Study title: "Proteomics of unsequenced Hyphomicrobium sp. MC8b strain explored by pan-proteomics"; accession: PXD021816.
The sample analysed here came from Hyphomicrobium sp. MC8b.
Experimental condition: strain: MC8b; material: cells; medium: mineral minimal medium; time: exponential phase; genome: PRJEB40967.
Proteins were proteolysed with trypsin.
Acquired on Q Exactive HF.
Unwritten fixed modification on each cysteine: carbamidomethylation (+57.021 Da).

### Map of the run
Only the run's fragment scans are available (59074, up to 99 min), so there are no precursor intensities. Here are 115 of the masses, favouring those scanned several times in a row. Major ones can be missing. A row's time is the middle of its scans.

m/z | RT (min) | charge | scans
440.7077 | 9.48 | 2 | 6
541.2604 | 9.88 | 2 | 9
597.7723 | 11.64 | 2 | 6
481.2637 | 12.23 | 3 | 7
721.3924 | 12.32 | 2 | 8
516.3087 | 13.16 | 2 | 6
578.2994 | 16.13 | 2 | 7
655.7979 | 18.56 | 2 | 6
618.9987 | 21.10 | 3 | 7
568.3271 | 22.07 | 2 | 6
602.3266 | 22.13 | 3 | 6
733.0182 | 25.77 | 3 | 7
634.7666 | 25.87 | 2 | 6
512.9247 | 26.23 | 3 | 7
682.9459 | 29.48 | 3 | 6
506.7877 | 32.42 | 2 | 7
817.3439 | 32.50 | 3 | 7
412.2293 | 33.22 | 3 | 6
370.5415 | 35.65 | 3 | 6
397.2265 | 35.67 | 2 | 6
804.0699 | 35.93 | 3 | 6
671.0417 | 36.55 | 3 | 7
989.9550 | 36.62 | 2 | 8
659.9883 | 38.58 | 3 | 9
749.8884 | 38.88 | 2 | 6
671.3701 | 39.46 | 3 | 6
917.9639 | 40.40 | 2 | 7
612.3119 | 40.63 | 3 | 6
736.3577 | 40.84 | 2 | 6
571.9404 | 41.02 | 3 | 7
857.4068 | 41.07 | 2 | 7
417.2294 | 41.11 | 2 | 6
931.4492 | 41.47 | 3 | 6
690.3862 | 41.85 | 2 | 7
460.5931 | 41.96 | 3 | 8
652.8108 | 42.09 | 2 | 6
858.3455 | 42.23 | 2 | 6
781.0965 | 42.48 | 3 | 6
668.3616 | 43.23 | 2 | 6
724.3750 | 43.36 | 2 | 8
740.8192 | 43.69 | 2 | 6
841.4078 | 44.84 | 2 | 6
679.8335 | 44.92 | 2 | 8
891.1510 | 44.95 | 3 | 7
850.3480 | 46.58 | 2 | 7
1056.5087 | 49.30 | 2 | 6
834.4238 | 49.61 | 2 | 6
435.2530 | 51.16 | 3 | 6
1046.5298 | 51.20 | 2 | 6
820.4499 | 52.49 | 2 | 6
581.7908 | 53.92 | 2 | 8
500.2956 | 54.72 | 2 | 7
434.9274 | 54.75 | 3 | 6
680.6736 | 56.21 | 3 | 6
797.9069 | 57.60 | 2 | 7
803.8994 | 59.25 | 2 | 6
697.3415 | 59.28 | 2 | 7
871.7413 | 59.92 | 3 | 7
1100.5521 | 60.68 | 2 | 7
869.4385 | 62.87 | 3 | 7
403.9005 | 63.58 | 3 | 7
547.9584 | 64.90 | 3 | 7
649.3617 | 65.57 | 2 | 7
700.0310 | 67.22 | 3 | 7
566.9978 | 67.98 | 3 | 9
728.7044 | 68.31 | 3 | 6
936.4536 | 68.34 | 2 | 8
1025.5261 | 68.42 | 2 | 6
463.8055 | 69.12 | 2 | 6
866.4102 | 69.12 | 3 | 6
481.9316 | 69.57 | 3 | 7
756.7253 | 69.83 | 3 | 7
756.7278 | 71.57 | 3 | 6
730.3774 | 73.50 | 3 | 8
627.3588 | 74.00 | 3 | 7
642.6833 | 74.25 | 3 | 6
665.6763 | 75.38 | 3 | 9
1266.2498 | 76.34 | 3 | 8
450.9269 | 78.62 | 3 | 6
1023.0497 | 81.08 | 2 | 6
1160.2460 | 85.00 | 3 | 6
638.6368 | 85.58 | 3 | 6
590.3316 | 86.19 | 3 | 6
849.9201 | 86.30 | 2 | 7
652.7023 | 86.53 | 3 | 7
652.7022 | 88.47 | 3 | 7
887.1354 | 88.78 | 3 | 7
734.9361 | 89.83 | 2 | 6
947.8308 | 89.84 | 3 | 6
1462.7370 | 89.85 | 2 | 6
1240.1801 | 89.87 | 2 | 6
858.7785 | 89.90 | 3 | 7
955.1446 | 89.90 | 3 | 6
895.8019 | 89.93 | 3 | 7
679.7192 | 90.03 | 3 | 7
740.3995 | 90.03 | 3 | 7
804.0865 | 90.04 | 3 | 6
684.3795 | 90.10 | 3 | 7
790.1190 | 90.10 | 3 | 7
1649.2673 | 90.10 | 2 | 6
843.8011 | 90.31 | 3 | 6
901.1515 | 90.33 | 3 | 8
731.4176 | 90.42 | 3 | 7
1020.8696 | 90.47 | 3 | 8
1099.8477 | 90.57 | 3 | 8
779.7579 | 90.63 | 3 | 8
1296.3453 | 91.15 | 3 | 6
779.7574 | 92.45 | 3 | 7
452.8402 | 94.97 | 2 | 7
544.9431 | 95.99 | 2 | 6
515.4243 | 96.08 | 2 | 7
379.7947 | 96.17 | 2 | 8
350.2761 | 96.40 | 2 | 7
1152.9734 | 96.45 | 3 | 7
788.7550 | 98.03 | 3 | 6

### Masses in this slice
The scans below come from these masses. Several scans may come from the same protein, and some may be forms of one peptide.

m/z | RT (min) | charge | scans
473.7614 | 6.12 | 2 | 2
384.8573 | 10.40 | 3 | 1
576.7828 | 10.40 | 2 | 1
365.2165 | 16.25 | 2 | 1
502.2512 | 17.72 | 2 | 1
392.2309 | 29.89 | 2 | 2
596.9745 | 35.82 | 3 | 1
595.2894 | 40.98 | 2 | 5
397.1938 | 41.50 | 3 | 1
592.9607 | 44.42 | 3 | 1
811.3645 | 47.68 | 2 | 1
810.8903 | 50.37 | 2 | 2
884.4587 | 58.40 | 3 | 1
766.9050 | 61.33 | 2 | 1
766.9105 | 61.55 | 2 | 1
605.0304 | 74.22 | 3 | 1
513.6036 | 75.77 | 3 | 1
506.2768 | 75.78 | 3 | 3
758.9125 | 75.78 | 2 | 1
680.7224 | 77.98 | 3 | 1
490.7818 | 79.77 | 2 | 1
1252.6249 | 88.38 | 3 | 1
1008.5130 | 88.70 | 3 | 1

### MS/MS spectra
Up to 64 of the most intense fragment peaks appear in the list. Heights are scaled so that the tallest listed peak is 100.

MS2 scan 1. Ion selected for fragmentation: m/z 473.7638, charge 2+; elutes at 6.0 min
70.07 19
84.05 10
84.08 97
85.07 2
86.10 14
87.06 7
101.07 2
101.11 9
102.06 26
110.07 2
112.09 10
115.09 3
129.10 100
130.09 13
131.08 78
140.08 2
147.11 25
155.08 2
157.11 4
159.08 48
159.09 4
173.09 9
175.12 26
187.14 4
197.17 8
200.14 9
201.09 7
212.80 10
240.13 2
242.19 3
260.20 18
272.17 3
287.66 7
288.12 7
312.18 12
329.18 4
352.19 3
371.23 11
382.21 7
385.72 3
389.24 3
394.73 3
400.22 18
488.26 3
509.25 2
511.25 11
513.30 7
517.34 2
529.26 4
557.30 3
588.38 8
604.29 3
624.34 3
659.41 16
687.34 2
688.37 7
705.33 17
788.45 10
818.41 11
Match: SAEAAKEIK
P(correct): 99%
Fragment matches:
70.07 19 ?
84.05 10 imm E-H2O
84.08 97 imm K-NH3
85.07 2 ?
86.10 14 imm L/I
87.06 7 ?
101.07 2 ?
101.11 9 imm K
102.06 26 imm E
110.07 2 ?
112.09 10 ?
115.09 3 ?
129.10 100 y1-H2O
130.09 13 y1-NH3
131.08 78 a2
140.08 2 ?
147.11 25 y1
155.08 2 ?
157.11 4 ?
159.08 48 b2
159.09 4 ?
173.09 9 ?
175.12 26 ?
187.14 4 ?
197.17 8 ?
200.14 9 ?
201.09 7 ?
212.80 10 ?
240.13 2 ?
242.19 3 y2-H2O
260.20 18 y2
272.17 3 ?
287.66 7 ?
288.12 7 b3
312.18 12 ?
329.18 4 AKE internal
352.19 3 ?
371.23 11 y3-H2O
382.21 7 ?
385.72 3 y7-H2O++
389.24 3 y3
394.73 3 y7++
400.22 18 EAAK internal
488.26 3 ?
509.25 2 ?
511.25 11 ?
513.30 7 ?
517.34 2 y4
529.26 4 ?
557.30 3 ?
588.38 8 y5
604.29 3 ?
624.34 3 ?
659.41 16 y6
687.34 2 b7
688.37 7 ?
705.33 17 ?
788.45 10 y7
818.41 11 ?

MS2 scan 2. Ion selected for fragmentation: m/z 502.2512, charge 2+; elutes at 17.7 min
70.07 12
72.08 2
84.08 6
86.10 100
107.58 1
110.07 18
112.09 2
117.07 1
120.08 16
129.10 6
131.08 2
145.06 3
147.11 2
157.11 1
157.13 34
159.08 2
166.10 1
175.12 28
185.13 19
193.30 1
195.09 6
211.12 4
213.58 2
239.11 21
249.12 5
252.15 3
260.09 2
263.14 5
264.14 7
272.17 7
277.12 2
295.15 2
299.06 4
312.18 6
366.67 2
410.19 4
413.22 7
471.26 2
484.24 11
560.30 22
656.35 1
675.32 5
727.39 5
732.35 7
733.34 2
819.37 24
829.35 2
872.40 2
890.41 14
Match: IASGDFTHR
P(correct): 99%
Fragment matches:
70.07 12 ?
72.08 2 ?
84.08 6 ?
86.10 100 imm L/I
107.58 1 ?
110.07 18 imm H
112.09 2 imm R-NH3
117.07 1 SG-CO internal
120.08 16 imm F
129.10 6 ?
131.08 2 AS-CO internal
145.06 3 SG internal
147.11 2 ?
157.11 1 ?
157.13 34 a2
159.08 2 AS internal
166.10 1 ?
175.12 28 y1
185.13 19 b2
193.30 1 ?
195.09 6 ?
211.12 4 TH-CO internal
213.58 2 ?
239.11 21 TH internal
249.12 5 FT internal
252.15 3 ?
260.09 2 SGD internal
263.14 5 ?
264.14 7 ?
272.17 7 ?
277.12 2 ?
295.15 2 y2-NH3
299.06 4 ?
312.18 6 y2
366.67 2 y6++
410.19 4 y7++
413.22 7 y3
471.26 2 ?
484.24 11 ?
560.30 22 y4
656.35 1 ?
675.32 5 y5
727.39 5 ?
732.35 7 y6
733.34 2 ?
819.37 24 y7
829.35 2 ?
872.40 2 y8-H2O
890.41 14 y8

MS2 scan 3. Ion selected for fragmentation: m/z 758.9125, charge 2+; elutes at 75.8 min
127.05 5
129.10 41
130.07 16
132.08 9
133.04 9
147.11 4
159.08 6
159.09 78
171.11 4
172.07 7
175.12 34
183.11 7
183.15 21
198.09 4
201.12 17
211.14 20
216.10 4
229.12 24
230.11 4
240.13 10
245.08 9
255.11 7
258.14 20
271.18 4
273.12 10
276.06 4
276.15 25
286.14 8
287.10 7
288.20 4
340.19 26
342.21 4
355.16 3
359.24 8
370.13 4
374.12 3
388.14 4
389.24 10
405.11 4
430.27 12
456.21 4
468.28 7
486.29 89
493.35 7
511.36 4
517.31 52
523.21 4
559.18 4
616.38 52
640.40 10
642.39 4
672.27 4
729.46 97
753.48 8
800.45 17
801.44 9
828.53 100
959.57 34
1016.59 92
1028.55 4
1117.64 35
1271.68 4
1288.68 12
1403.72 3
Match: LDGNTGMVLVSAAIR
P(correct): 99%
Fragment matches:
127.05 5 ?
129.10 41 ?
130.07 16 ?
132.08 9 ?
133.04 9 ?
147.11 4 ?
159.08 6 TG internal
159.09 78 ?
171.11 4 ?
172.07 7 GN internal
175.12 34 y1
183.11 7 ?
183.15 21 ?
198.09 4 NT-H2O internal
201.12 17 a2
211.14 20 ?
216.10 4 NT internal
229.12 24 b2
230.11 4 SAA internal
240.13 10 ?
245.08 9 ?
255.11 7 GNT-H2O internal
258.14 20 a3
271.18 4 y2-NH3
273.12 10 GNT internal
276.06 4 ?
276.15 25 ?
286.14 8 b3
287.10 7 DGN internal
288.20 4 y2
340.19 26 ?
342.21 4 y3-NH3
355.16 3 ?
359.24 8 y3
370.13 4 ?
374.12 3 ?
388.14 4 DGNT internal
389.24 10 ?
405.11 4 ?
430.27 12 y4
456.21 4 ?
468.28 7 ?
486.29 89 ?
493.35 7 ?
511.36 4 ?
517.31 52 y5
523.21 4 ?
559.18 4 ?
616.38 52 y6
640.40 10 ?
642.39 4 ?
672.27 4 b7-NH3
729.46 97 y7
753.48 8 ?
800.45 17 ?
801.44 9 ?
828.53 100 y8
959.57 34 y9
1016.59 92 y10
1028.55 4 ?
1117.64 35 y11
1271.68 4 y13-NH3
1288.68 12 ?
1403.72 3 y14

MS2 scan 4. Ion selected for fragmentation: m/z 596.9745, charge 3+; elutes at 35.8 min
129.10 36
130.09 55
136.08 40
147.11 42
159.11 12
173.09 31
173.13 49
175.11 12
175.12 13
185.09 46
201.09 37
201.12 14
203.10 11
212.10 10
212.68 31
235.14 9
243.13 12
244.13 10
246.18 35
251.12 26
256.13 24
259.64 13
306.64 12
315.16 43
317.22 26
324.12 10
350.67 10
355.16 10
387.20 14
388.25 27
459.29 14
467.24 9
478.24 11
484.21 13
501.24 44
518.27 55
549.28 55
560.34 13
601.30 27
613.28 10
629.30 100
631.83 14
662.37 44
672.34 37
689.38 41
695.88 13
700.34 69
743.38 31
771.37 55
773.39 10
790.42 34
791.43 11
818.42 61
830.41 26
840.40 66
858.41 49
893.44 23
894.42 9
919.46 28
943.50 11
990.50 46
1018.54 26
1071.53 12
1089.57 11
Match: RTENQAASLEETAAAVK
P(correct): 99%
Fragment matches:
129.10 36 y1-H2O
130.09 55 y1-NH3
136.08 40 ?
147.11 42 y1
159.11 12 y3++
173.09 31 TA internal
173.13 49 SL-CO internal
175.11 12 ?
175.12 13 ?
185.09 46 ?
201.09 37 ?
201.12 14 SL internal
203.10 11 ?
212.10 10 ?
212.68 31 ?
235.14 9 ?
243.13 12 LE internal
244.13 10 TAA internal
246.18 35 y2
251.12 26 b4++
256.13 24 ?
259.64 13 ?
306.64 12 b5-NH3++
315.16 43 b5++
317.22 26 y3
324.12 10 ?
350.67 10 b6++
355.16 10 ?
387.20 14 b3
388.25 27 y4
459.29 14 y5
467.24 9 ?
478.24 11 ?
484.21 13 b4-NH3
501.24 44 b4
518.27 55 ?
549.28 55 ?
560.34 13 y6
601.30 27 a5
613.28 10 ?
629.30 100 b5
631.83 14 ?
662.37 44 ?
672.34 37 a6
689.38 41 y7
695.88 13 ?
700.34 69 b6
743.38 31 a7
771.37 55 b7
773.39 10 ?
790.42 34 ?
791.43 11 ?
818.42 61 y8
830.41 26 a8
840.40 66 b8-H2O
858.41 49 b8
893.44 23 ?
894.42 9 ?
919.46 28 ?
943.50 11 ?
990.50 46 ?
1018.54 26 y10
1071.53 12 ?
1089.57 11 y11

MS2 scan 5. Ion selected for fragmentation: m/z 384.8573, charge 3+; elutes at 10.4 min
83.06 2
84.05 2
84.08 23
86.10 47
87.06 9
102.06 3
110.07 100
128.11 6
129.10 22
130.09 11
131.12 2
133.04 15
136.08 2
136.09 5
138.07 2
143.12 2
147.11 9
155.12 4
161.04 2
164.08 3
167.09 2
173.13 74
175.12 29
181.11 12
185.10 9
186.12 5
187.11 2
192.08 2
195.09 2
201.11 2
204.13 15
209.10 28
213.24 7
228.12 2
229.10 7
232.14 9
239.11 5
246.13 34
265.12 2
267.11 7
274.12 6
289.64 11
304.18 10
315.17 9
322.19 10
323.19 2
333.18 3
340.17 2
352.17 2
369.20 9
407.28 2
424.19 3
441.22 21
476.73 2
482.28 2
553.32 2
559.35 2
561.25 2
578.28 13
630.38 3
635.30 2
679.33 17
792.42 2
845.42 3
Match: SLCLTHHER
P(correct): 99%
Fragment matches:
83.06 2 ?
84.05 2 imm E-H2O
84.08 23 ?
86.10 47 imm L/I
87.06 9 ?
102.06 3 imm E
110.07 100 imm H
128.11 6 ?
129.10 22 ?
130.09 11 ?
131.12 2 ?
133.04 15 imm C(cam)
136.08 2 ?
136.09 5 ?
138.07 2 ?
143.12 2 ?
147.11 9 ?
155.12 4 ?
161.04 2 ?
164.08 3 ?
167.09 2 ?
173.13 74 a2
175.12 29 y1
181.11 12 ?
185.10 9 ?
186.12 5 ?
187.11 2 ?
192.08 2 ?
195.09 2 ?
201.11 2 ?
204.13 15 ?
209.10 28 ?
213.24 7 ?
228.12 2 ?
229.10 7 ?
232.14 9 ?
239.11 5 TH internal
246.13 34 LC-CO internal
265.12 2 ?
267.11 7 HE internal
274.12 6 LC internal
289.64 11 y4++
304.18 10 ?
315.17 9 ?
322.19 10 ?
323.19 2 ?
333.18 3 ?
340.17 2 y5++
352.17 2 ?
369.20 9 ?
407.28 2 ?
424.19 3 y3-NH3
441.22 21 y3
476.73 2 ?
482.28 2 ?
553.32 2 ?
559.35 2 ?
561.25 2 y4-NH3
578.28 13 y4
630.38 3 ?
635.30 2 ?
679.33 17 y5
792.42 2 ?
845.42 3 ?

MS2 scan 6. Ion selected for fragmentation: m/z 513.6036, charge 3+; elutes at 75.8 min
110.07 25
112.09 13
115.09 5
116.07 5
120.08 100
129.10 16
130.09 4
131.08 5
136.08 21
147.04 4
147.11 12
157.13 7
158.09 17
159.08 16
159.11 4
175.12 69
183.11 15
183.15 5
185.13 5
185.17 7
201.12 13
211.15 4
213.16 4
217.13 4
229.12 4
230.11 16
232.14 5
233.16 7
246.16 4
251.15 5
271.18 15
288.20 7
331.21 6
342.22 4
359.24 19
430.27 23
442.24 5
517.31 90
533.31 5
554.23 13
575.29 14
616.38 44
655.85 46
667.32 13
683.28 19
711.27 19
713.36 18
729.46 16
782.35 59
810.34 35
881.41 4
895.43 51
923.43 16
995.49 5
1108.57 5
Match: not identified

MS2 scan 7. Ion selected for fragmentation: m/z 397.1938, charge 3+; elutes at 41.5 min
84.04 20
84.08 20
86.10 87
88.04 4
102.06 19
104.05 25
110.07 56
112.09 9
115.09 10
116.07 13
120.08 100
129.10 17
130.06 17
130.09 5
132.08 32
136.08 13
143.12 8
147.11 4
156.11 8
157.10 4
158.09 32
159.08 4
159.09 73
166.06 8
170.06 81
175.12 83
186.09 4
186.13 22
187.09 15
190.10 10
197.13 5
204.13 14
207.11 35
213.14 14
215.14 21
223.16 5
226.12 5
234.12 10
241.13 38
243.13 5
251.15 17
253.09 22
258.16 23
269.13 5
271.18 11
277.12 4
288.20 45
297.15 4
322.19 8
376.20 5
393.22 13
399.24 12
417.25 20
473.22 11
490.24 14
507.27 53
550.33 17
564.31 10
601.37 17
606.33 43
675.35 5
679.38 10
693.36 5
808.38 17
Match: MLHDEFEIR
P(correct): 99%
Fragment matches:
84.04 20 imm E-H2O
84.08 20 ?
86.10 87 imm L/I
88.04 4 imm D
102.06 19 imm E
104.05 25 imm M
110.07 56 imm H
112.09 9 imm R-NH3
115.09 10 ?
116.07 13 ?
120.08 100 imm F
129.10 17 ?
130.06 17 ?
130.09 5 ?
132.08 32 ?
136.08 13 ?
143.12 8 ?
147.11 4 ?
156.11 8 ?
157.10 4 ?
158.09 32 y1-NH3
159.08 4 ?
159.09 73 ?
166.06 8 ?
170.06 81 ?
175.12 83 y1
186.09 4 ?
186.13 22 ?
187.09 15 ?
190.10 10 ?
197.13 5 ?
204.13 14 ?
207.11 35 ?
213.14 14 ?
215.14 21 ?
223.16 5 ?
226.12 5 ?
234.12 10 ?
241.13 38 ?
243.13 5 ?
251.15 17 ?
253.09 22 ?
258.16 23 ?
269.13 5 ?
271.18 11 y2-NH3
277.12 4 ?
288.20 45 y2
297.15 4 ?
322.19 8 ?
376.20 5 ?
393.22 13 ?
399.24 12 y3-H2O
417.25 20 y3
473.22 11 y7++
490.24 14 ?
507.27 53 ?
550.33 17 ?
564.31 10 y4
601.37 17 ?
606.33 43 ?
675.35 5 y5-H2O
679.38 10 ?
693.36 5 y5
808.38 17 y6

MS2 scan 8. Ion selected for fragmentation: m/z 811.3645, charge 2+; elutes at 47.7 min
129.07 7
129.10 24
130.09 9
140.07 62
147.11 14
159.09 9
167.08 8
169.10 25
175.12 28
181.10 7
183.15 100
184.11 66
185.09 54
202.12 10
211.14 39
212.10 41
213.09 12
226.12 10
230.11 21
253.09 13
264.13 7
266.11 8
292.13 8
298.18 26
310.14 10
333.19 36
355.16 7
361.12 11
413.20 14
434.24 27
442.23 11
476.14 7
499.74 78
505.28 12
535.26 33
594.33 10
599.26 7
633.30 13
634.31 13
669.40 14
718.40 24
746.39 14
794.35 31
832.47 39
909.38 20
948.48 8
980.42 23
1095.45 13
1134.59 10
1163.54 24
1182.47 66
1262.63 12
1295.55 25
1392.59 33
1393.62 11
Match: no confident match

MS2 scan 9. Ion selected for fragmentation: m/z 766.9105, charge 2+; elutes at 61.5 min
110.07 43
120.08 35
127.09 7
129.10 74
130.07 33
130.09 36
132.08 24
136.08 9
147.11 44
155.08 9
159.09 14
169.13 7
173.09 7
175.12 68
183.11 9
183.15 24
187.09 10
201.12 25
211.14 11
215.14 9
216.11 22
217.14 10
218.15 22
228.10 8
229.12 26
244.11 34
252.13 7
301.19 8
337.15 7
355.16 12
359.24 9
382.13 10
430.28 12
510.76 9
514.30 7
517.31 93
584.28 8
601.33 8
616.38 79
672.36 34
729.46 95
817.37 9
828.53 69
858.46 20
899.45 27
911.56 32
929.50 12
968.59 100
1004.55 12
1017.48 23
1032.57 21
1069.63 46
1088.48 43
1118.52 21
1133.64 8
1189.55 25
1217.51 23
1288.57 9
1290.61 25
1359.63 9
Relative to scan 3, the neutral mass is about 16.00 Da heavier. Shared peaks include scan 3's b2, y1, y3, y4, y5, y6, y7 and y8. Shifted by that mass: that scan's y10 to 1032.57, y11 to 1133.64.
Match: LDGNTGM(+15.99)VLVSAAIR
P(correct): 99%
Fragment matches:
110.07 43 ?
120.08 35 ?
127.09 7 ?
129.10 74 ?
130.07 33 ?
130.09 36 ?
132.08 24 ?
136.08 9 ?
147.11 44 ?
155.08 9 ?
159.09 14 ?
169.13 7 ?
173.09 7 ?
175.12 68 y1
183.11 9 ?
183.15 24 ?
187.09 10 ?
201.12 25 a2
211.14 11 ?
215.14 9 ?
216.11 22 ?
217.14 10 ?
218.15 22 ?
228.10 8 ?
229.12 26 b2
244.11 34 ?
252.13 7 ?
301.19 8 ?
337.15 7 ?
355.16 12 ?
359.24 9 y3
382.13 10 ?
430.28 12 y4
510.76 9 ?
514.30 7 ?
517.31 93 y5
584.28 8 ?
601.33 8 ?
616.38 79 y6
672.36 34 ?
729.46 95 y7
817.37 9 ?
828.53 69 y8
858.46 20 ?
899.45 27 ?
911.56 32 ?
929.50 12 ?
968.59 100 y10-CH4SO
1004.55 12 ?
1017.48 23 ?
1032.57 21 y10
1069.63 46 ?
1088.48 43 ?
1118.52 21 ?
1133.64 8 y11
1189.55 25 ?
1217.51 23 ?
1288.57 9 ?
1290.61 25 ?
1359.63 9 ?

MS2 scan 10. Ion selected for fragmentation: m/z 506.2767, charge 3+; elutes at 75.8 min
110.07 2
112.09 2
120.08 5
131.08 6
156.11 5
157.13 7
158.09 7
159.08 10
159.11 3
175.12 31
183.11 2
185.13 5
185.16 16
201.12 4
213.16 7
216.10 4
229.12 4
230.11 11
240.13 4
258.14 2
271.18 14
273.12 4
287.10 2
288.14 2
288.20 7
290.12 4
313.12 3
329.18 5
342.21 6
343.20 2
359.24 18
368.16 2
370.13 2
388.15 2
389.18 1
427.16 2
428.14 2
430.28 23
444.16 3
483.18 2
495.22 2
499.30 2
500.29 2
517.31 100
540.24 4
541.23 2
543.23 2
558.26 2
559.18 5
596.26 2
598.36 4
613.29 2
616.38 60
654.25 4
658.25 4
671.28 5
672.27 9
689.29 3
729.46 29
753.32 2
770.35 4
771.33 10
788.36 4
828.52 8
The same neutral mass as scan 3, at another charge and at about the same time. Recurring here: that scan's y1, y2, y3, y4, y5, y6, y7 and y8.
Match: LDGNTGMVLVSAAIR
P(correct): 99%
Fragment matches:
110.07 2 ?
112.09 2 imm R-NH3
120.08 5 ?
131.08 6 TG-CO internal
156.11 5 ?
157.13 7 AI-CO internal
158.09 7 y1-NH3
159.08 10 TG internal
159.11 3 ?
175.12 31 y1
183.11 2 ?
185.13 5 AI internal
185.16 16 VL-CO internal
201.12 4 a2
213.16 7 VL internal
216.10 4 NT internal
229.12 4 b2
230.11 11 SAA internal
240.13 4 ?
258.14 2 a3
271.18 14 y2-NH3
273.12 4 GNT internal
287.10 2 DGN internal
288.14 2 GMV internal
288.20 7 y2
290.12 4 TGM internal
313.12 3 ?
329.18 5 VSAA internal
342.21 6 y3-NH3
343.20 2 SAAI internal
359.24 18 y3
368.16 2 ?
370.13 2 ?
388.15 2 DGNT internal
389.18 1 TGMV internal
427.16 2 ?
428.14 2 ?
430.28 23 y4
444.16 3 ?
483.18 2 ?
495.22 2 ?
499.30 2 y5-H2O
500.29 2 y5-NH3
517.31 100 y5
540.24 4 b6-H2O
541.23 2 ?
543.23 2 ?
558.26 2 ?
559.18 5 ?
596.26 2 ?
598.36 4 y6-H2O
613.29 2 ?
616.38 60 y6
654.25 4 ?
658.25 4 ?
671.28 5 b7-H2O
672.27 9 b7-NH3
689.29 3 b7
729.46 29 y7
753.32 2 ?
770.35 4 b8-H2O
771.33 10 b8-NH3
788.36 4 b8
828.52 8 y8

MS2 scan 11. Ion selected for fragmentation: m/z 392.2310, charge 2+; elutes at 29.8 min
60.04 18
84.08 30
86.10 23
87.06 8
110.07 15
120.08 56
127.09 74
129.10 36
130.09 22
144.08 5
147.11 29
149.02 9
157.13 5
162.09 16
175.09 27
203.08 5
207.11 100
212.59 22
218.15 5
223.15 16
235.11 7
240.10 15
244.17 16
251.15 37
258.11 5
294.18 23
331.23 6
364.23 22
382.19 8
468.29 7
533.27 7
Match: none found

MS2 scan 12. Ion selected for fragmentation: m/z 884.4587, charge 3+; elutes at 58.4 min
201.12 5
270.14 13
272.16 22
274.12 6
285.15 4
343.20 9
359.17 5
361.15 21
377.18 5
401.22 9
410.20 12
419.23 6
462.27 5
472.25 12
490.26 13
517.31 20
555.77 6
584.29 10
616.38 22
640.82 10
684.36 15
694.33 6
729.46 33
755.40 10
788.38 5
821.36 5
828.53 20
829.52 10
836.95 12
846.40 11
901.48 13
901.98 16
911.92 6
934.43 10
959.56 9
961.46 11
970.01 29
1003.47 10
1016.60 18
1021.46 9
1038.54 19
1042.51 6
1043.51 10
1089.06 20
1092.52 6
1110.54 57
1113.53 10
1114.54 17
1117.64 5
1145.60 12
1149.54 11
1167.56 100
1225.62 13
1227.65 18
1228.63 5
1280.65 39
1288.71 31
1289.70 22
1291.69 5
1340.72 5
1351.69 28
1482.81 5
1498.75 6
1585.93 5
Match: SLCLTHHERLDGNTGMVLVSAAIR as its M+1 isotope
P(correct): 99%
Fragment matches:
201.12 5 b2
270.14 13 ?
272.16 22 ?
274.12 6 ?
285.15 4 ?
343.20 9 SAAI internal
359.17 5 ?
361.15 21 b3
377.18 5 ?
401.22 9 ?
410.20 12 ?
419.23 6 ?
462.27 5 ?
472.25 12 ?
490.26 13 ?
517.31 20 y5
555.77 6 ?
584.29 10 ?
616.38 22 y6
640.82 10 ?
684.36 15 ?
694.33 6 b6-H2O
729.46 33 y7
755.40 10 ?
788.38 5 ?
821.36 5 ?
828.53 20 y8
829.52 10 ?
836.95 12 y16++
846.40 11 b15++
901.48 13 y17++
901.98 16 y17++ isotope
911.92 6 b16++
934.43 10 ?
959.56 9 y9
961.46 11 b17++
970.01 29 y18++
1003.47 10 ?
1016.60 18 y10
1021.46 9 ?
1038.54 19 y19++
1042.51 6 ?
1043.51 10 ?
1089.06 20 y20++
1092.52 6 ?
1110.54 57 ?
1113.53 10 ?
1114.54 17 ?
1117.64 5 y11
1145.60 12 y21++
1149.54 11 ?
1167.56 100 ?
1225.62 13 y22++
1227.65 18 ?
1228.63 5 ?
1280.65 39 ?
1288.71 31 y13
1289.70 22 ?
1291.69 5 ?
1340.72 5 ?
1351.69 28 ?
1482.81 5 ?
1498.75 6 ?
1585.93 5 ?

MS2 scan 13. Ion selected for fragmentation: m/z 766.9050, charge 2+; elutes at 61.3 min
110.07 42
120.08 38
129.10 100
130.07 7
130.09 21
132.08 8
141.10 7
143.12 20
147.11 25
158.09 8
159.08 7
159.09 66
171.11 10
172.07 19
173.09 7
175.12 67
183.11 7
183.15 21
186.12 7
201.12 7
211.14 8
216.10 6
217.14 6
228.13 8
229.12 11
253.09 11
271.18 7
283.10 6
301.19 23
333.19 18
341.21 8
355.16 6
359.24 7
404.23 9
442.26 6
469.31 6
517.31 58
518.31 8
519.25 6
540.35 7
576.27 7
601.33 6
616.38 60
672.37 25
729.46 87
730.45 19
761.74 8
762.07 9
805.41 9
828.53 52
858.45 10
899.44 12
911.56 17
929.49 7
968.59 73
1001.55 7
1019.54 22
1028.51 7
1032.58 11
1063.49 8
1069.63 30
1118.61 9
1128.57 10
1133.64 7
The same precursor as scan 9 and at about the same time. The peaks in common include scan 9's y1, y3, y5, y6, y7, y8, y10 and y11.
Match: LDGNTGM(+15.99)VLVSAAIR
P(correct): 90%
Fragment matches:
110.07 42 ?
120.08 38 ?
129.10 100 ?
130.07 7 ?
130.09 21 ?
132.08 8 ?
141.10 7 ?
143.12 20 ?
147.11 25 ?
158.09 8 y1-NH3
159.08 7 ?
159.09 66 ?
171.11 10 ?
172.07 19 ?
173.09 7 ?
175.12 67 y1
183.11 7 ?
183.15 21 ?
186.12 7 ?
201.12 7 a2
211.14 8 ?
216.10 6 ?
217.14 6 ?
228.13 8 ?
229.12 11 b2
253.09 11 ?
271.18 7 y2-NH3
283.10 6 ?
301.19 23 ?
333.19 18 ?
341.21 8 ?
355.16 6 ?
359.24 7 y3
404.23 9 ?
442.26 6 ?
469.31 6 ?
517.31 58 y5
518.31 8 ?
519.25 6 ?
540.35 7 ?
576.27 7 ?
601.33 6 ?
616.38 60 y6
672.37 25 ?
729.46 87 y7
730.45 19 ?
761.74 8 ?
762.07 9 ?
805.41 9 ?
828.53 52 y8
858.45 10 ?
899.44 12 b9-H2O
911.56 17 y9-CH4SO
929.49 7 ?
968.59 73 y10-CH4SO
1001.55 7 ?
1019.54 22 ?
1028.51 7 ?
1032.58 11 y10
1063.49 8 ?
1069.63 30 y11-CH4SO
1118.61 9 ?
1128.57 10 ?
1133.64 7 y11

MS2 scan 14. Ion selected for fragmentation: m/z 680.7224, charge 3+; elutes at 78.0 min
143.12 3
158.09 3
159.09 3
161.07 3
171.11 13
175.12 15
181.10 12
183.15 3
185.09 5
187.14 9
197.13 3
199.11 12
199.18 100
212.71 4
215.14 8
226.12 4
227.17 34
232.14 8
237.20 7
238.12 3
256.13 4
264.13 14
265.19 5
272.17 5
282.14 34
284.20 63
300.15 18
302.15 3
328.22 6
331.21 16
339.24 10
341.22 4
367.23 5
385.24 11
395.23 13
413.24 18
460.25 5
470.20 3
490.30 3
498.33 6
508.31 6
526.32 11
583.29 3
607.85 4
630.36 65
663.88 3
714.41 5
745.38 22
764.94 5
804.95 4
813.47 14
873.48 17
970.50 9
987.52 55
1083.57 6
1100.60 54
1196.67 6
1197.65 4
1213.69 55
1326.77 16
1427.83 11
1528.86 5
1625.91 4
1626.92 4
Match: LLGMPTTILINKDGLEVGR
P(correct): 99%
Fragment matches:
143.12 3 LG-CO internal
158.09 3 y1-NH3
159.09 3 ?
161.07 3 ?
171.11 13 LG internal
175.12 15 y1
181.10 12 PT-H2O internal
183.15 3 ?
185.09 5 ?
187.14 9 TI-CO internal
197.13 3 TI-H2O internal
199.11 12 PT internal
199.18 100 a2
212.71 4 ?
215.14 8 TI internal
226.12 4 ?
227.17 34 b2
232.14 8 y2
237.20 7 ?
238.12 3 ?
256.13 4 ?
264.13 14 ?
265.19 5 ?
272.17 5 ?
282.14 34 PTT-H2O internal
284.20 63 b3
300.15 18 PTT internal
302.15 3 LGM internal
328.22 6 TIL internal
331.21 16 y3
339.24 10 ?
341.22 4 LIN internal
367.23 5 ?
385.24 11 ?
395.23 13 ?
413.24 18 PTTI internal
460.25 5 y4
470.20 3 ?
490.30 3 ?
498.33 6 ?
508.31 6 ?
526.32 11 PTTIL internal
583.29 3 ?
607.85 4 ?
630.36 65 y6
663.88 3 y12++
714.41 5 ?
745.38 22 y7
764.94 5 y14++
804.95 4 y15-NH3++
813.47 14 y15++
873.48 17 y8
970.50 9 y9-NH3
987.52 55 y9
1083.57 6 y10-NH3
1100.60 54 y10
1196.67 6 y11-NH3
1197.65 4 ?
1213.69 55 y11
1326.77 16 y12
1427.83 11 y13
1528.86 5 y14
1625.91 4 y15
1626.92 4 y15 isotope

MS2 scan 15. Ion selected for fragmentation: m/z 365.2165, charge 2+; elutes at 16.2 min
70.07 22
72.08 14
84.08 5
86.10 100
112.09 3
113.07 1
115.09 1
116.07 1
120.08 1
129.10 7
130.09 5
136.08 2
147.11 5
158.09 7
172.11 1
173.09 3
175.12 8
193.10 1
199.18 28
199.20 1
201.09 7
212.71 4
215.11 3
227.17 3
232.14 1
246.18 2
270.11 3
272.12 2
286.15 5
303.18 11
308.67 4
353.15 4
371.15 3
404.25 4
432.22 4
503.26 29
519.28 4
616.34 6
Match: LLAEAGR
P(correct): 99%
Fragment matches:
70.07 22 ?
72.08 14 ?
84.08 5 ?
86.10 100 imm L/I
112.09 3 imm R-NH3
113.07 1 ?
115.09 1 ?
116.07 1 ?
120.08 1 ?
129.10 7 ?
130.09 5 ?
136.08 2 ?
147.11 5 ?
158.09 7 y1-NH3
172.11 1 ?
173.09 3 AE-CO internal
175.12 8 y1
193.10 1 ?
199.18 28 a2
199.20 1 ?
201.09 7 AE internal
212.71 4 ?
215.11 3 y2-NH3
227.17 3 b2
232.14 1 y2
246.18 2 ?
270.11 3 ?
272.12 2 AEA internal
286.15 5 y3-NH3
303.18 11 y3
308.67 4 y6++
353.15 4 ?
371.15 3 ?
404.25 4 ?
432.22 4 y4
503.26 29 y5
519.28 4 ?
616.34 6 y6

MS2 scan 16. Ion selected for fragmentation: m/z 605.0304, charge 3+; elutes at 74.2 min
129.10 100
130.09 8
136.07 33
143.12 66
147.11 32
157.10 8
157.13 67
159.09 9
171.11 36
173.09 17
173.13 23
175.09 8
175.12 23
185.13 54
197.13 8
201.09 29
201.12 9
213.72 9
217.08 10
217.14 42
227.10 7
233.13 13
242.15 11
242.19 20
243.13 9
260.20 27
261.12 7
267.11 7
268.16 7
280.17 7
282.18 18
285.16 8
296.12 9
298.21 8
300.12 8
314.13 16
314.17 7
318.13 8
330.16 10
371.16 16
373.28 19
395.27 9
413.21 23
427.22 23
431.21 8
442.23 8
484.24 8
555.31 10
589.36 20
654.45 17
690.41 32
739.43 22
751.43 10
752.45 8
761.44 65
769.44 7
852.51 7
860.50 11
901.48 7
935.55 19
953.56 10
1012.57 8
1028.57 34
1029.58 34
Match: AILKPSELTPATSELLK as its M+2 isotope
P(correct): 90%
Fragment matches:
129.10 100 y1-H2O
130.09 8 y1-NH3
136.07 33 ?
143.12 66 ?
147.11 32 y1
157.10 8 ?
157.13 67 a2
159.09 9 ?
171.11 36 ?
173.09 17 ?
173.13 23 ?
175.09 8 ?
175.12 23 ?
185.13 54 b2
197.13 8 ?
201.09 29 ?
201.12 9 ?
213.72 9 ?
217.08 10 ?
217.14 42 ?
227.10 7 ?
233.13 13 ?
242.15 11 ?
242.19 20 y2-H2O
243.13 9 ?
260.20 27 y2
261.12 7 ?
267.11 7 ?
268.16 7 ?
280.17 7 ?
282.18 18 ?
285.16 8 ?
296.12 9 PSE-H2O internal
298.21 8 b3
300.12 8 TSE-H2O internal
314.13 16 PSE internal
314.17 7 ?
318.13 8 TSE internal
330.16 10 SEL internal
371.16 16 ?
373.28 19 y3
395.27 9 ?
413.21 23 ?
427.22 23 PSEL internal
431.21 8 SELT internal
442.23 8 KPSE internal
484.24 8 ?
555.31 10 ?
589.36 20 y5
654.45 17 ?
690.41 32 y6
739.43 22 b7
751.43 10 ?
752.45 8 ?
761.44 65 y7
769.44 7 ?
852.51 7 b8
860.50 11 ?
901.48 7 ?
935.55 19 b9-H2O
953.56 10 b9
1012.57 8 ?
1028.57 34 ?
1029.58 34 ?

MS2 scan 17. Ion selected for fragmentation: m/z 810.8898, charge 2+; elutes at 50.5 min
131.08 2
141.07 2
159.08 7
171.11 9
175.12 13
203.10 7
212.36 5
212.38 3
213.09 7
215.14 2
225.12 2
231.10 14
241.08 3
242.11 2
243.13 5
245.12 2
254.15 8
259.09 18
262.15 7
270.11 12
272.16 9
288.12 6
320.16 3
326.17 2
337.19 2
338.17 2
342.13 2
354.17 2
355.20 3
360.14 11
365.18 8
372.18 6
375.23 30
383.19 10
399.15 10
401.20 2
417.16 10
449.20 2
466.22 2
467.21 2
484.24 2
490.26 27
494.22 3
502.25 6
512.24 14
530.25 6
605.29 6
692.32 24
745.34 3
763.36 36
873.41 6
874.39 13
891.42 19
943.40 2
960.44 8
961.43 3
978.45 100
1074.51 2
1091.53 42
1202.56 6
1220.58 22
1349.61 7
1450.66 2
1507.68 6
Match: LGTEEISQASDDLSR
P(correct): 99%
Fragment matches:
131.08 2 GT-CO internal
141.07 2 GT-H2O internal
159.08 7 GT internal
171.11 9 b2
175.12 13 y1
203.10 7 TE-CO internal
212.36 5 ?
212.38 3 ?
213.09 7 TE-H2O internal
215.14 2 EI-CO internal
225.12 2 EI-H2O internal
231.10 14 TE internal
241.08 3 EE-H2O internal
242.11 2 ?
243.13 5 EI internal
245.12 2 y2-NH3
254.15 8 b3-H2O
259.09 18 EE internal
262.15 7 y2
270.11 12 GTE-H2O internal
272.16 9 b3
288.12 6 GTE internal
320.16 3 ?
326.17 2 ?
337.19 2 ?
338.17 2 ?
342.13 2 TEE-H2O internal
354.17 2 EEI-H2O internal
355.20 3 ?
360.14 11 TEE internal
365.18 8 ?
372.18 6 EEI internal
375.23 30 y3
383.19 10 b4-H2O
399.15 10 ?
401.20 2 b4
417.16 10 GTEE internal
449.20 2 ?
466.22 2 ?
467.21 2 ?
484.24 2 ?
490.26 27 y4
494.22 3 ?
502.25 6 a5
512.24 14 b5-H2O
530.25 6 b5
605.29 6 y5
692.32 24 y6
745.34 3 ?
763.36 36 y7
873.41 6 y8-H2O
874.39 13 y8-NH3
891.42 19 y8
943.40 2 ?
960.44 8 y9-H2O
961.43 3 y9-NH3
978.45 100 y9
1074.51 2 y10-NH3
1091.53 42 y10
1202.56 6 y11-H2O
1220.58 22 y11
1349.61 7 y12
1450.66 2 y13
1507.68 6 y14

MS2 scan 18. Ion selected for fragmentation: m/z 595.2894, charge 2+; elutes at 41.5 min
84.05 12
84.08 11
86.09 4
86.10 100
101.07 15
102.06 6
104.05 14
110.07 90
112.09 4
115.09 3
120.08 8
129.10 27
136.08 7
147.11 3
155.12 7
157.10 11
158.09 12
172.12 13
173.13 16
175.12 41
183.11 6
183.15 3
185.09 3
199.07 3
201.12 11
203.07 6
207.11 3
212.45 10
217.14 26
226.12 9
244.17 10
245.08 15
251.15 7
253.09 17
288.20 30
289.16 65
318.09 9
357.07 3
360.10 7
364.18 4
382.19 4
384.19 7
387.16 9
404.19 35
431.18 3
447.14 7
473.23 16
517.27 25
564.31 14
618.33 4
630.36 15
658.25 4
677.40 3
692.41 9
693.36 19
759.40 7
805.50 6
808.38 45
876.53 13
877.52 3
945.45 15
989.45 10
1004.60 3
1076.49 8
Same neutral mass as scan 7, at another charge and at about the same time. Shared peaks include scan 7's y1, y2, y4, y5, y6 and y7++.
Match: MLHDEFEIR
P(correct): 99%
Fragment matches:
84.05 12 imm E-H2O
84.08 11 ?
86.09 4 ?
86.10 100 imm L/I
101.07 15 ?
102.06 6 imm E
104.05 14 imm M
110.07 90 imm H
112.09 4 imm R-NH3
115.09 3 ?
120.08 8 imm F
129.10 27 ?
136.08 7 ?
147.11 3 ?
155.12 7 ?
157.10 11 ?
158.09 12 y1-NH3
172.12 13 ?
173.13 16 ?
175.12 41 y1
183.11 6 ?
183.15 3 ?
185.09 3 ?
199.07 3 ?
201.12 11 ?
203.07 6 ?
207.11 3 ?
212.45 10 ?
217.14 26 a2
226.12 9 ?
244.17 10 ?
245.08 15 DE internal
251.15 7 LH internal
253.09 17 HD internal
288.20 30 y2
289.16 65 ?
318.09 9 ?
357.07 3 ?
360.10 7 ?
364.18 4 b3-H2O
382.19 4 b3
384.19 7 ?
387.16 9 b6++
404.19 35 ?
431.18 3 ?
447.14 7 ?
473.23 16 y7++
517.27 25 ?
564.31 14 y4
618.33 4 ?
630.36 15 ?
658.25 4 ?
677.40 3 ?
692.41 9 ?
693.36 19 y5
759.40 7 ?
805.50 6 ?
808.38 45 y6
876.53 13 ?
877.52 3 ?
945.45 15 y7
989.45 10 ?
1004.60 3 ?
1076.49 8 ?

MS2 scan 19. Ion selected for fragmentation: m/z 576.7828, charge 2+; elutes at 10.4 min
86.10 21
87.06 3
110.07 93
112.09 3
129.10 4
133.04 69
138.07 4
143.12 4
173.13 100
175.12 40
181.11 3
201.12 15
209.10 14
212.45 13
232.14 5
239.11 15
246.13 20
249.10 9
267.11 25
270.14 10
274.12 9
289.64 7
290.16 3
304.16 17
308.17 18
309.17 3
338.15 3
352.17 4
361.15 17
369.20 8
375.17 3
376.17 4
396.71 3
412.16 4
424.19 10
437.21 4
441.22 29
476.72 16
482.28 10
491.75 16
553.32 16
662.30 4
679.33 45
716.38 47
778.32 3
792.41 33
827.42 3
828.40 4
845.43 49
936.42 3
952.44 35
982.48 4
The same neutral mass as scan 5, in a different charge state and at about the same time. Shared peaks include scan 5's y1, y3, y4++ and y5.
Match: SLCLTHHER
P(correct): 99%
Fragment matches:
86.10 21 imm L/I
87.06 3 ?
110.07 93 imm H
112.09 3 imm R-NH3
129.10 4 ?
133.04 69 imm C(cam)
138.07 4 ?
143.12 4 ?
173.13 100 a2
175.12 40 y1
181.11 3 ?
201.12 15 b2
209.10 14 ?
212.45 13 ?
232.14 5 ?
239.11 15 TH internal
246.13 20 LC-CO internal
249.10 9 HE-H2O internal
267.11 25 HE internal
270.14 10 ?
274.12 9 LC internal
289.64 7 y4++
290.16 3 ?
304.16 17 y2
308.17 18 ?
309.17 3 ?
338.15 3 ?
352.17 4 ?
361.15 17 b3
369.20 8 ?
375.17 3 CLT internal
376.17 4 THH internal
396.71 3 y6++
412.16 4 ?
424.19 10 y3-NH3
437.21 4 ?
441.22 29 y3
476.72 16 y7++
482.28 10 ?
491.75 16 ?
553.32 16 ?
662.30 4 y5-NH3
679.33 45 y5
716.38 47 ?
778.32 3 ?
792.41 33 y6
827.42 3 ?
828.40 4 ?
845.43 49 ?
936.42 3 ?
952.44 35 y7
982.48 4 ?

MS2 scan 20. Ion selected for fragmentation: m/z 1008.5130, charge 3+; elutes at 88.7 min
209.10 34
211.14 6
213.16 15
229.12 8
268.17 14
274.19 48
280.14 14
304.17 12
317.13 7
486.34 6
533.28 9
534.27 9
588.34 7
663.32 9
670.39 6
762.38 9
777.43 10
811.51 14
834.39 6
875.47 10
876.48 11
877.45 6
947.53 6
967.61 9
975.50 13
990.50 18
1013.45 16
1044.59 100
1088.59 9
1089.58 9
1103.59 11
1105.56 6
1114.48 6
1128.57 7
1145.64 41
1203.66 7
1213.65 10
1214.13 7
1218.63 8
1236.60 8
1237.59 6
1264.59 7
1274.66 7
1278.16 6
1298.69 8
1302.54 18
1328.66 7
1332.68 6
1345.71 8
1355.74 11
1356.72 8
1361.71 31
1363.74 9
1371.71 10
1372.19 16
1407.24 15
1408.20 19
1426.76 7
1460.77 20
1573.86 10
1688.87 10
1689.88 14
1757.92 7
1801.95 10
Match: no confident match
Part of the spectrum fits: IVVFLNKCDIVEDEELLDLVEMEVR, charge 3, m/z 1007.19; its peaks: b2 213.16, y2 274.19, y4 534.27, y5 663.32, y6 762.38, y8 990.50, b9 1089.58

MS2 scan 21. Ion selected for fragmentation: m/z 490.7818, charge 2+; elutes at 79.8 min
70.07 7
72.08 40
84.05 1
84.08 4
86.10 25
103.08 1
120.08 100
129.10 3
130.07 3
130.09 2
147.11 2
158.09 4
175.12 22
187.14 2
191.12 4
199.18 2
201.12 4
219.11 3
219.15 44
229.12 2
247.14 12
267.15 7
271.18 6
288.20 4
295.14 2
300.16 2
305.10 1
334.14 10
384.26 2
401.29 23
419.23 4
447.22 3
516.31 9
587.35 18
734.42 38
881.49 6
Match: VFFADILR
P(correct): 99%
Fragment matches:
70.07 7 ?
72.08 40 imm V
84.05 1 ?
84.08 4 ?
86.10 25 imm L/I
103.08 1 ?
120.08 100 imm F
129.10 3 ?
130.07 3 ?
130.09 2 ?
147.11 2 ?
158.09 4 y1-NH3
175.12 22 y1
187.14 2 ?
191.12 4 FA-CO internal
199.18 2 ?
201.12 4 DI-CO internal
219.11 3 FA internal
219.15 44 a2
229.12 2 DI internal
247.14 12 b2
267.15 7 FF-CO internal
271.18 6 y2-NH3
288.20 4 y2
295.14 2 FF internal
300.16 2 ADI internal
305.10 1 ?
334.14 10 FAD internal
384.26 2 y3-NH3
401.29 23 y3
419.23 4 ?
447.22 3 FADI internal
516.31 9 y4
587.35 18 y5
734.42 38 y6
881.49 6 y7

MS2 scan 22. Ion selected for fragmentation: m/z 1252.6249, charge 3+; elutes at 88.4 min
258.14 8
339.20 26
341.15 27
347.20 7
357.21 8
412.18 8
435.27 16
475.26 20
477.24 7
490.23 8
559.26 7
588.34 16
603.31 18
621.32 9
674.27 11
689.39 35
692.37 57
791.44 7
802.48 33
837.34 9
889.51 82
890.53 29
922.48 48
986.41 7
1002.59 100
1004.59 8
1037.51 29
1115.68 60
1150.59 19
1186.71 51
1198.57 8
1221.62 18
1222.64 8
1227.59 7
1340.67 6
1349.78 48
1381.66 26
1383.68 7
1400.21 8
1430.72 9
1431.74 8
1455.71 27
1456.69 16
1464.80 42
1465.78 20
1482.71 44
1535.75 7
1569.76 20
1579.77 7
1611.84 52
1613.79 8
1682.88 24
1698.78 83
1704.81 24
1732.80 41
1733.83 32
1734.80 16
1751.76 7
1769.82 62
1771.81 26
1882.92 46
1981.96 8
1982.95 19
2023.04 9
Match: GLSVIQGDADRDLDNYPDQAFDYAILSLTIQATR as its M+1 isotope
P(correct): 98%
Fragment matches:
258.14 8 b3
339.20 26 b4-H2O
341.15 27 PDQ internal
347.20 7 y3
357.21 8 b4
412.18 8 PDQA internal
435.27 16 ?
475.26 20 y4
477.24 7 ?
490.23 8 ?
559.26 7 ?
588.34 16 y5
603.31 18 ?
621.32 9 ?
674.27 11 ?
689.39 35 y6
692.37 57 ?
791.44 7 ?
802.48 33 y7
837.34 9 ?
889.51 82 y8
890.53 29 ?
922.48 48 ?
986.41 7 ?
1002.59 100 y9
1004.59 8 ?
1037.51 29 ?
1115.68 60 y10
1150.59 19 y20++
1186.71 51 y11
1198.57 8 ?
1221.62 18 ?
1222.64 8 ?
1227.59 7 b12
1340.67 6 b13
1349.78 48 y12
1381.66 26 ?
1383.68 7 ?
1400.21 8 y24++
1430.72 9 ?
1431.74 8 ?
1455.71 27 b14
1456.69 16 ?
1464.80 42 y13
1465.78 20 ?
1482.71 44 ?
1535.75 7 ?
1569.76 20 b15
1579.77 7 ?
1611.84 52 ?
1613.79 8 ?
1682.88 24 ?
1698.78 83 ?
1704.81 24 b31++
1732.80 41 b16
1733.83 32 ?
1734.80 16 ?
1751.76 7 ?
1769.82 62 ?
1771.81 26 ?
1882.92 46 ?
1981.96 8 ?
1982.95 19 ?
2023.04 9 y18

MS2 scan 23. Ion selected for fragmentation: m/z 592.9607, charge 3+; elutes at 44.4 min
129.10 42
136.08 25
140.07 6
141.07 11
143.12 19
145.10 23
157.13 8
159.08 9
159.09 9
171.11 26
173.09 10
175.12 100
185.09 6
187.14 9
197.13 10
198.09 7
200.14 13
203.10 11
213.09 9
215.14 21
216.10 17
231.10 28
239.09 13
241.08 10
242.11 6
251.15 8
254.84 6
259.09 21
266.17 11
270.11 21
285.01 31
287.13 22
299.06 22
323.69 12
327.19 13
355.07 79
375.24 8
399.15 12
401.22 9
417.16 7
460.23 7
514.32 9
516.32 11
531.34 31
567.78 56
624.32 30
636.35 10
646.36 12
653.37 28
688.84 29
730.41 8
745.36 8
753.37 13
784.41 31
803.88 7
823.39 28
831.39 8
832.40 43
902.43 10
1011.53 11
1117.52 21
Against scan 17, this peptide measures about 156.10 Da heavier. The peaks in common include that scan's b2 and y1. Moved by the same mass: that scan's y3 to 531.34 (y4 here), y4 to 646.36 (y5 here).
Match: LGTEEISQASDDLSRR
P(correct): 99%
Fragment matches:
129.10 42 ?
136.08 25 ?
140.07 6 ?
141.07 11 GT-H2O internal
143.12 19 a2
145.10 23 ?
157.13 8 ?
159.08 9 GT internal
159.09 9 ?
171.11 26 b2
173.09 10 ?
175.12 100 y1
185.09 6 ?
187.14 9 ?
197.13 10 ?
198.09 7 SQ-H2O internal
200.14 13 ?
203.10 11 TE-CO internal
213.09 9 TE-H2O internal
215.14 21 ?
216.10 17 SQ internal
231.10 28 TE internal
239.09 13 ?
241.08 10 EE-H2O internal
242.11 6 ?
251.15 8 ?
254.84 6 ?
259.09 21 EE internal
266.17 11 y4++
270.11 21 ?
285.01 31 ?
287.13 22 SQA internal
299.06 22 ?
323.69 12 y5++
327.19 13 ?
355.07 79 ?
375.24 8 ?
399.15 12 ?
401.22 9 y3-NH3
417.16 7 GTEE internal
460.23 7 y8++
514.32 9 ?
516.32 11 ?
531.34 31 y4
567.78 56 y10++
624.32 30 y11++
636.35 10 ?
646.36 12 y5
653.37 28 ?
688.84 29 y12++
730.41 8 ?
745.36 8 ?
753.37 13 y13++
784.41 31 ?
803.88 7 y14++
823.39 28 y15-H2O++
831.39 8 y7-NH3
832.40 43 y15++
902.43 10 y8-NH3
1011.53 11 ?
1117.52 21 y10-NH3

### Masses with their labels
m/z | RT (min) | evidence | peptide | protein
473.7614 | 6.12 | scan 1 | SAEAAKEIK | Methyl-accepting chemotaxis protein (A0A1I7NRD2)
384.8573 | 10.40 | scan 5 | SLCLTHHER | Invasion protein IalB, involved in pathogenesis (A0A1I7NV37)
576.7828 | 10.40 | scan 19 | SLCLTHHER | Invasion protein IalB, involved in pathogenesis (A0A1I7NV37)
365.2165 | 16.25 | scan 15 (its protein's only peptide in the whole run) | LLAEAGR | Alkyl hydroperoxide reductase/ thiol specific antioxidant/ Mal allergen (N0B2C3) (rests on one peptide)
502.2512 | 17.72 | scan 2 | IASGDFTHR | Methyl-accepting chemotaxis protein (A0A1I7NRD2)
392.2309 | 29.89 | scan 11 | unknown | -
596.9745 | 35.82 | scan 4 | RTENQAASLEETAAAVK | Methyl-accepting chemotaxis protein (A0A1I7NRD2) (or a close relative)
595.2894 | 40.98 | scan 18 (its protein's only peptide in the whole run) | MLHDEFEIR | Cation diffusion facilitator family transporter (N0B9N5) (rests on one peptide)
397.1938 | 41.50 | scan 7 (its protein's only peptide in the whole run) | MLHDEFEIR | Cation diffusion facilitator family transporter (N0B9N5) (rests on one peptide)
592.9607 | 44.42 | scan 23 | LGTEEISQASDDLSRR | Methyl-accepting chemotaxis protein (A0A1I7NRD2)
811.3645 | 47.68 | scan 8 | unknown | -
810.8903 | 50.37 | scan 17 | LGTEEISQASDDLSR | Methyl-accepting chemotaxis protein (A0A1I7NRD2)
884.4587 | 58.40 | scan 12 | SLCLTHHERLDGNTGMVLVSAAIR as its M+1 isotope | Invasion protein IalB, involved in pathogenesis (A0A1I7NV37)
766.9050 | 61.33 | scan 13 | LDGNTGM(+15.99)VLVSAAIR | Invasion protein IalB, involved in pathogenesis (A0A1I7NV37)
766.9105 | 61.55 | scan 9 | LDGNTGM(+15.99)VLVSAAIR | Invasion protein IalB, involved in pathogenesis (A0A1I7NV37)
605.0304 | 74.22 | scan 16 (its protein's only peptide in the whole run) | AILKPSELTPATSELLK as its M+2 isotope | Aldehyde dehydrogenase (A0A1I7NWD9) (rests on one peptide)
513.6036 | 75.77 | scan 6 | unknown | -
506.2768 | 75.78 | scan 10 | LDGNTGMVLVSAAIR | Invasion protein IalB, involved in pathogenesis (A0A1I7NV37)
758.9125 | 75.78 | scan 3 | LDGNTGMVLVSAAIR | Invasion protein IalB, involved in pathogenesis (A0A1I7NV37)
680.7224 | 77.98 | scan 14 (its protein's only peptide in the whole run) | LLGMPTTILINKDGLEVGR | Redoxin (N0AZZ2) (rests on one peptide)
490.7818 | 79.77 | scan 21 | VFFADILR | nusB
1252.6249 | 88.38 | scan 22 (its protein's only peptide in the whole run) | GLSVIQGDADRDLDNYPDQAFDYAILSLTIQATR as its M+1 isotope | Methionine biosynthesis protein MetW (A0A1I7NQ06) (rests on one peptide)
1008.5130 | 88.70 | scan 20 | unknown | -

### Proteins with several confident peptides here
- Scans 1, 2, 4, 17 and 23: 5 peptides of Methyl-accepting chemotaxis protein (SAMN04488557_3038, A0A1I7NRD2, Hyphomicrobium facile). These scans cover residues 381-389, 487-518 and 618-626 of its 776 residues. 1 of the peptides could also come from a close relative.
- Scans 3, 5, 9, 10, 12, 13 and 19: 3 peptides of Invasion protein IalB, involved in pathogenesis (SAMN04488557_3707, A0A1I7NV37, Hyphomicrobium facile). These scans cover residues 92-115 of its 290 residues.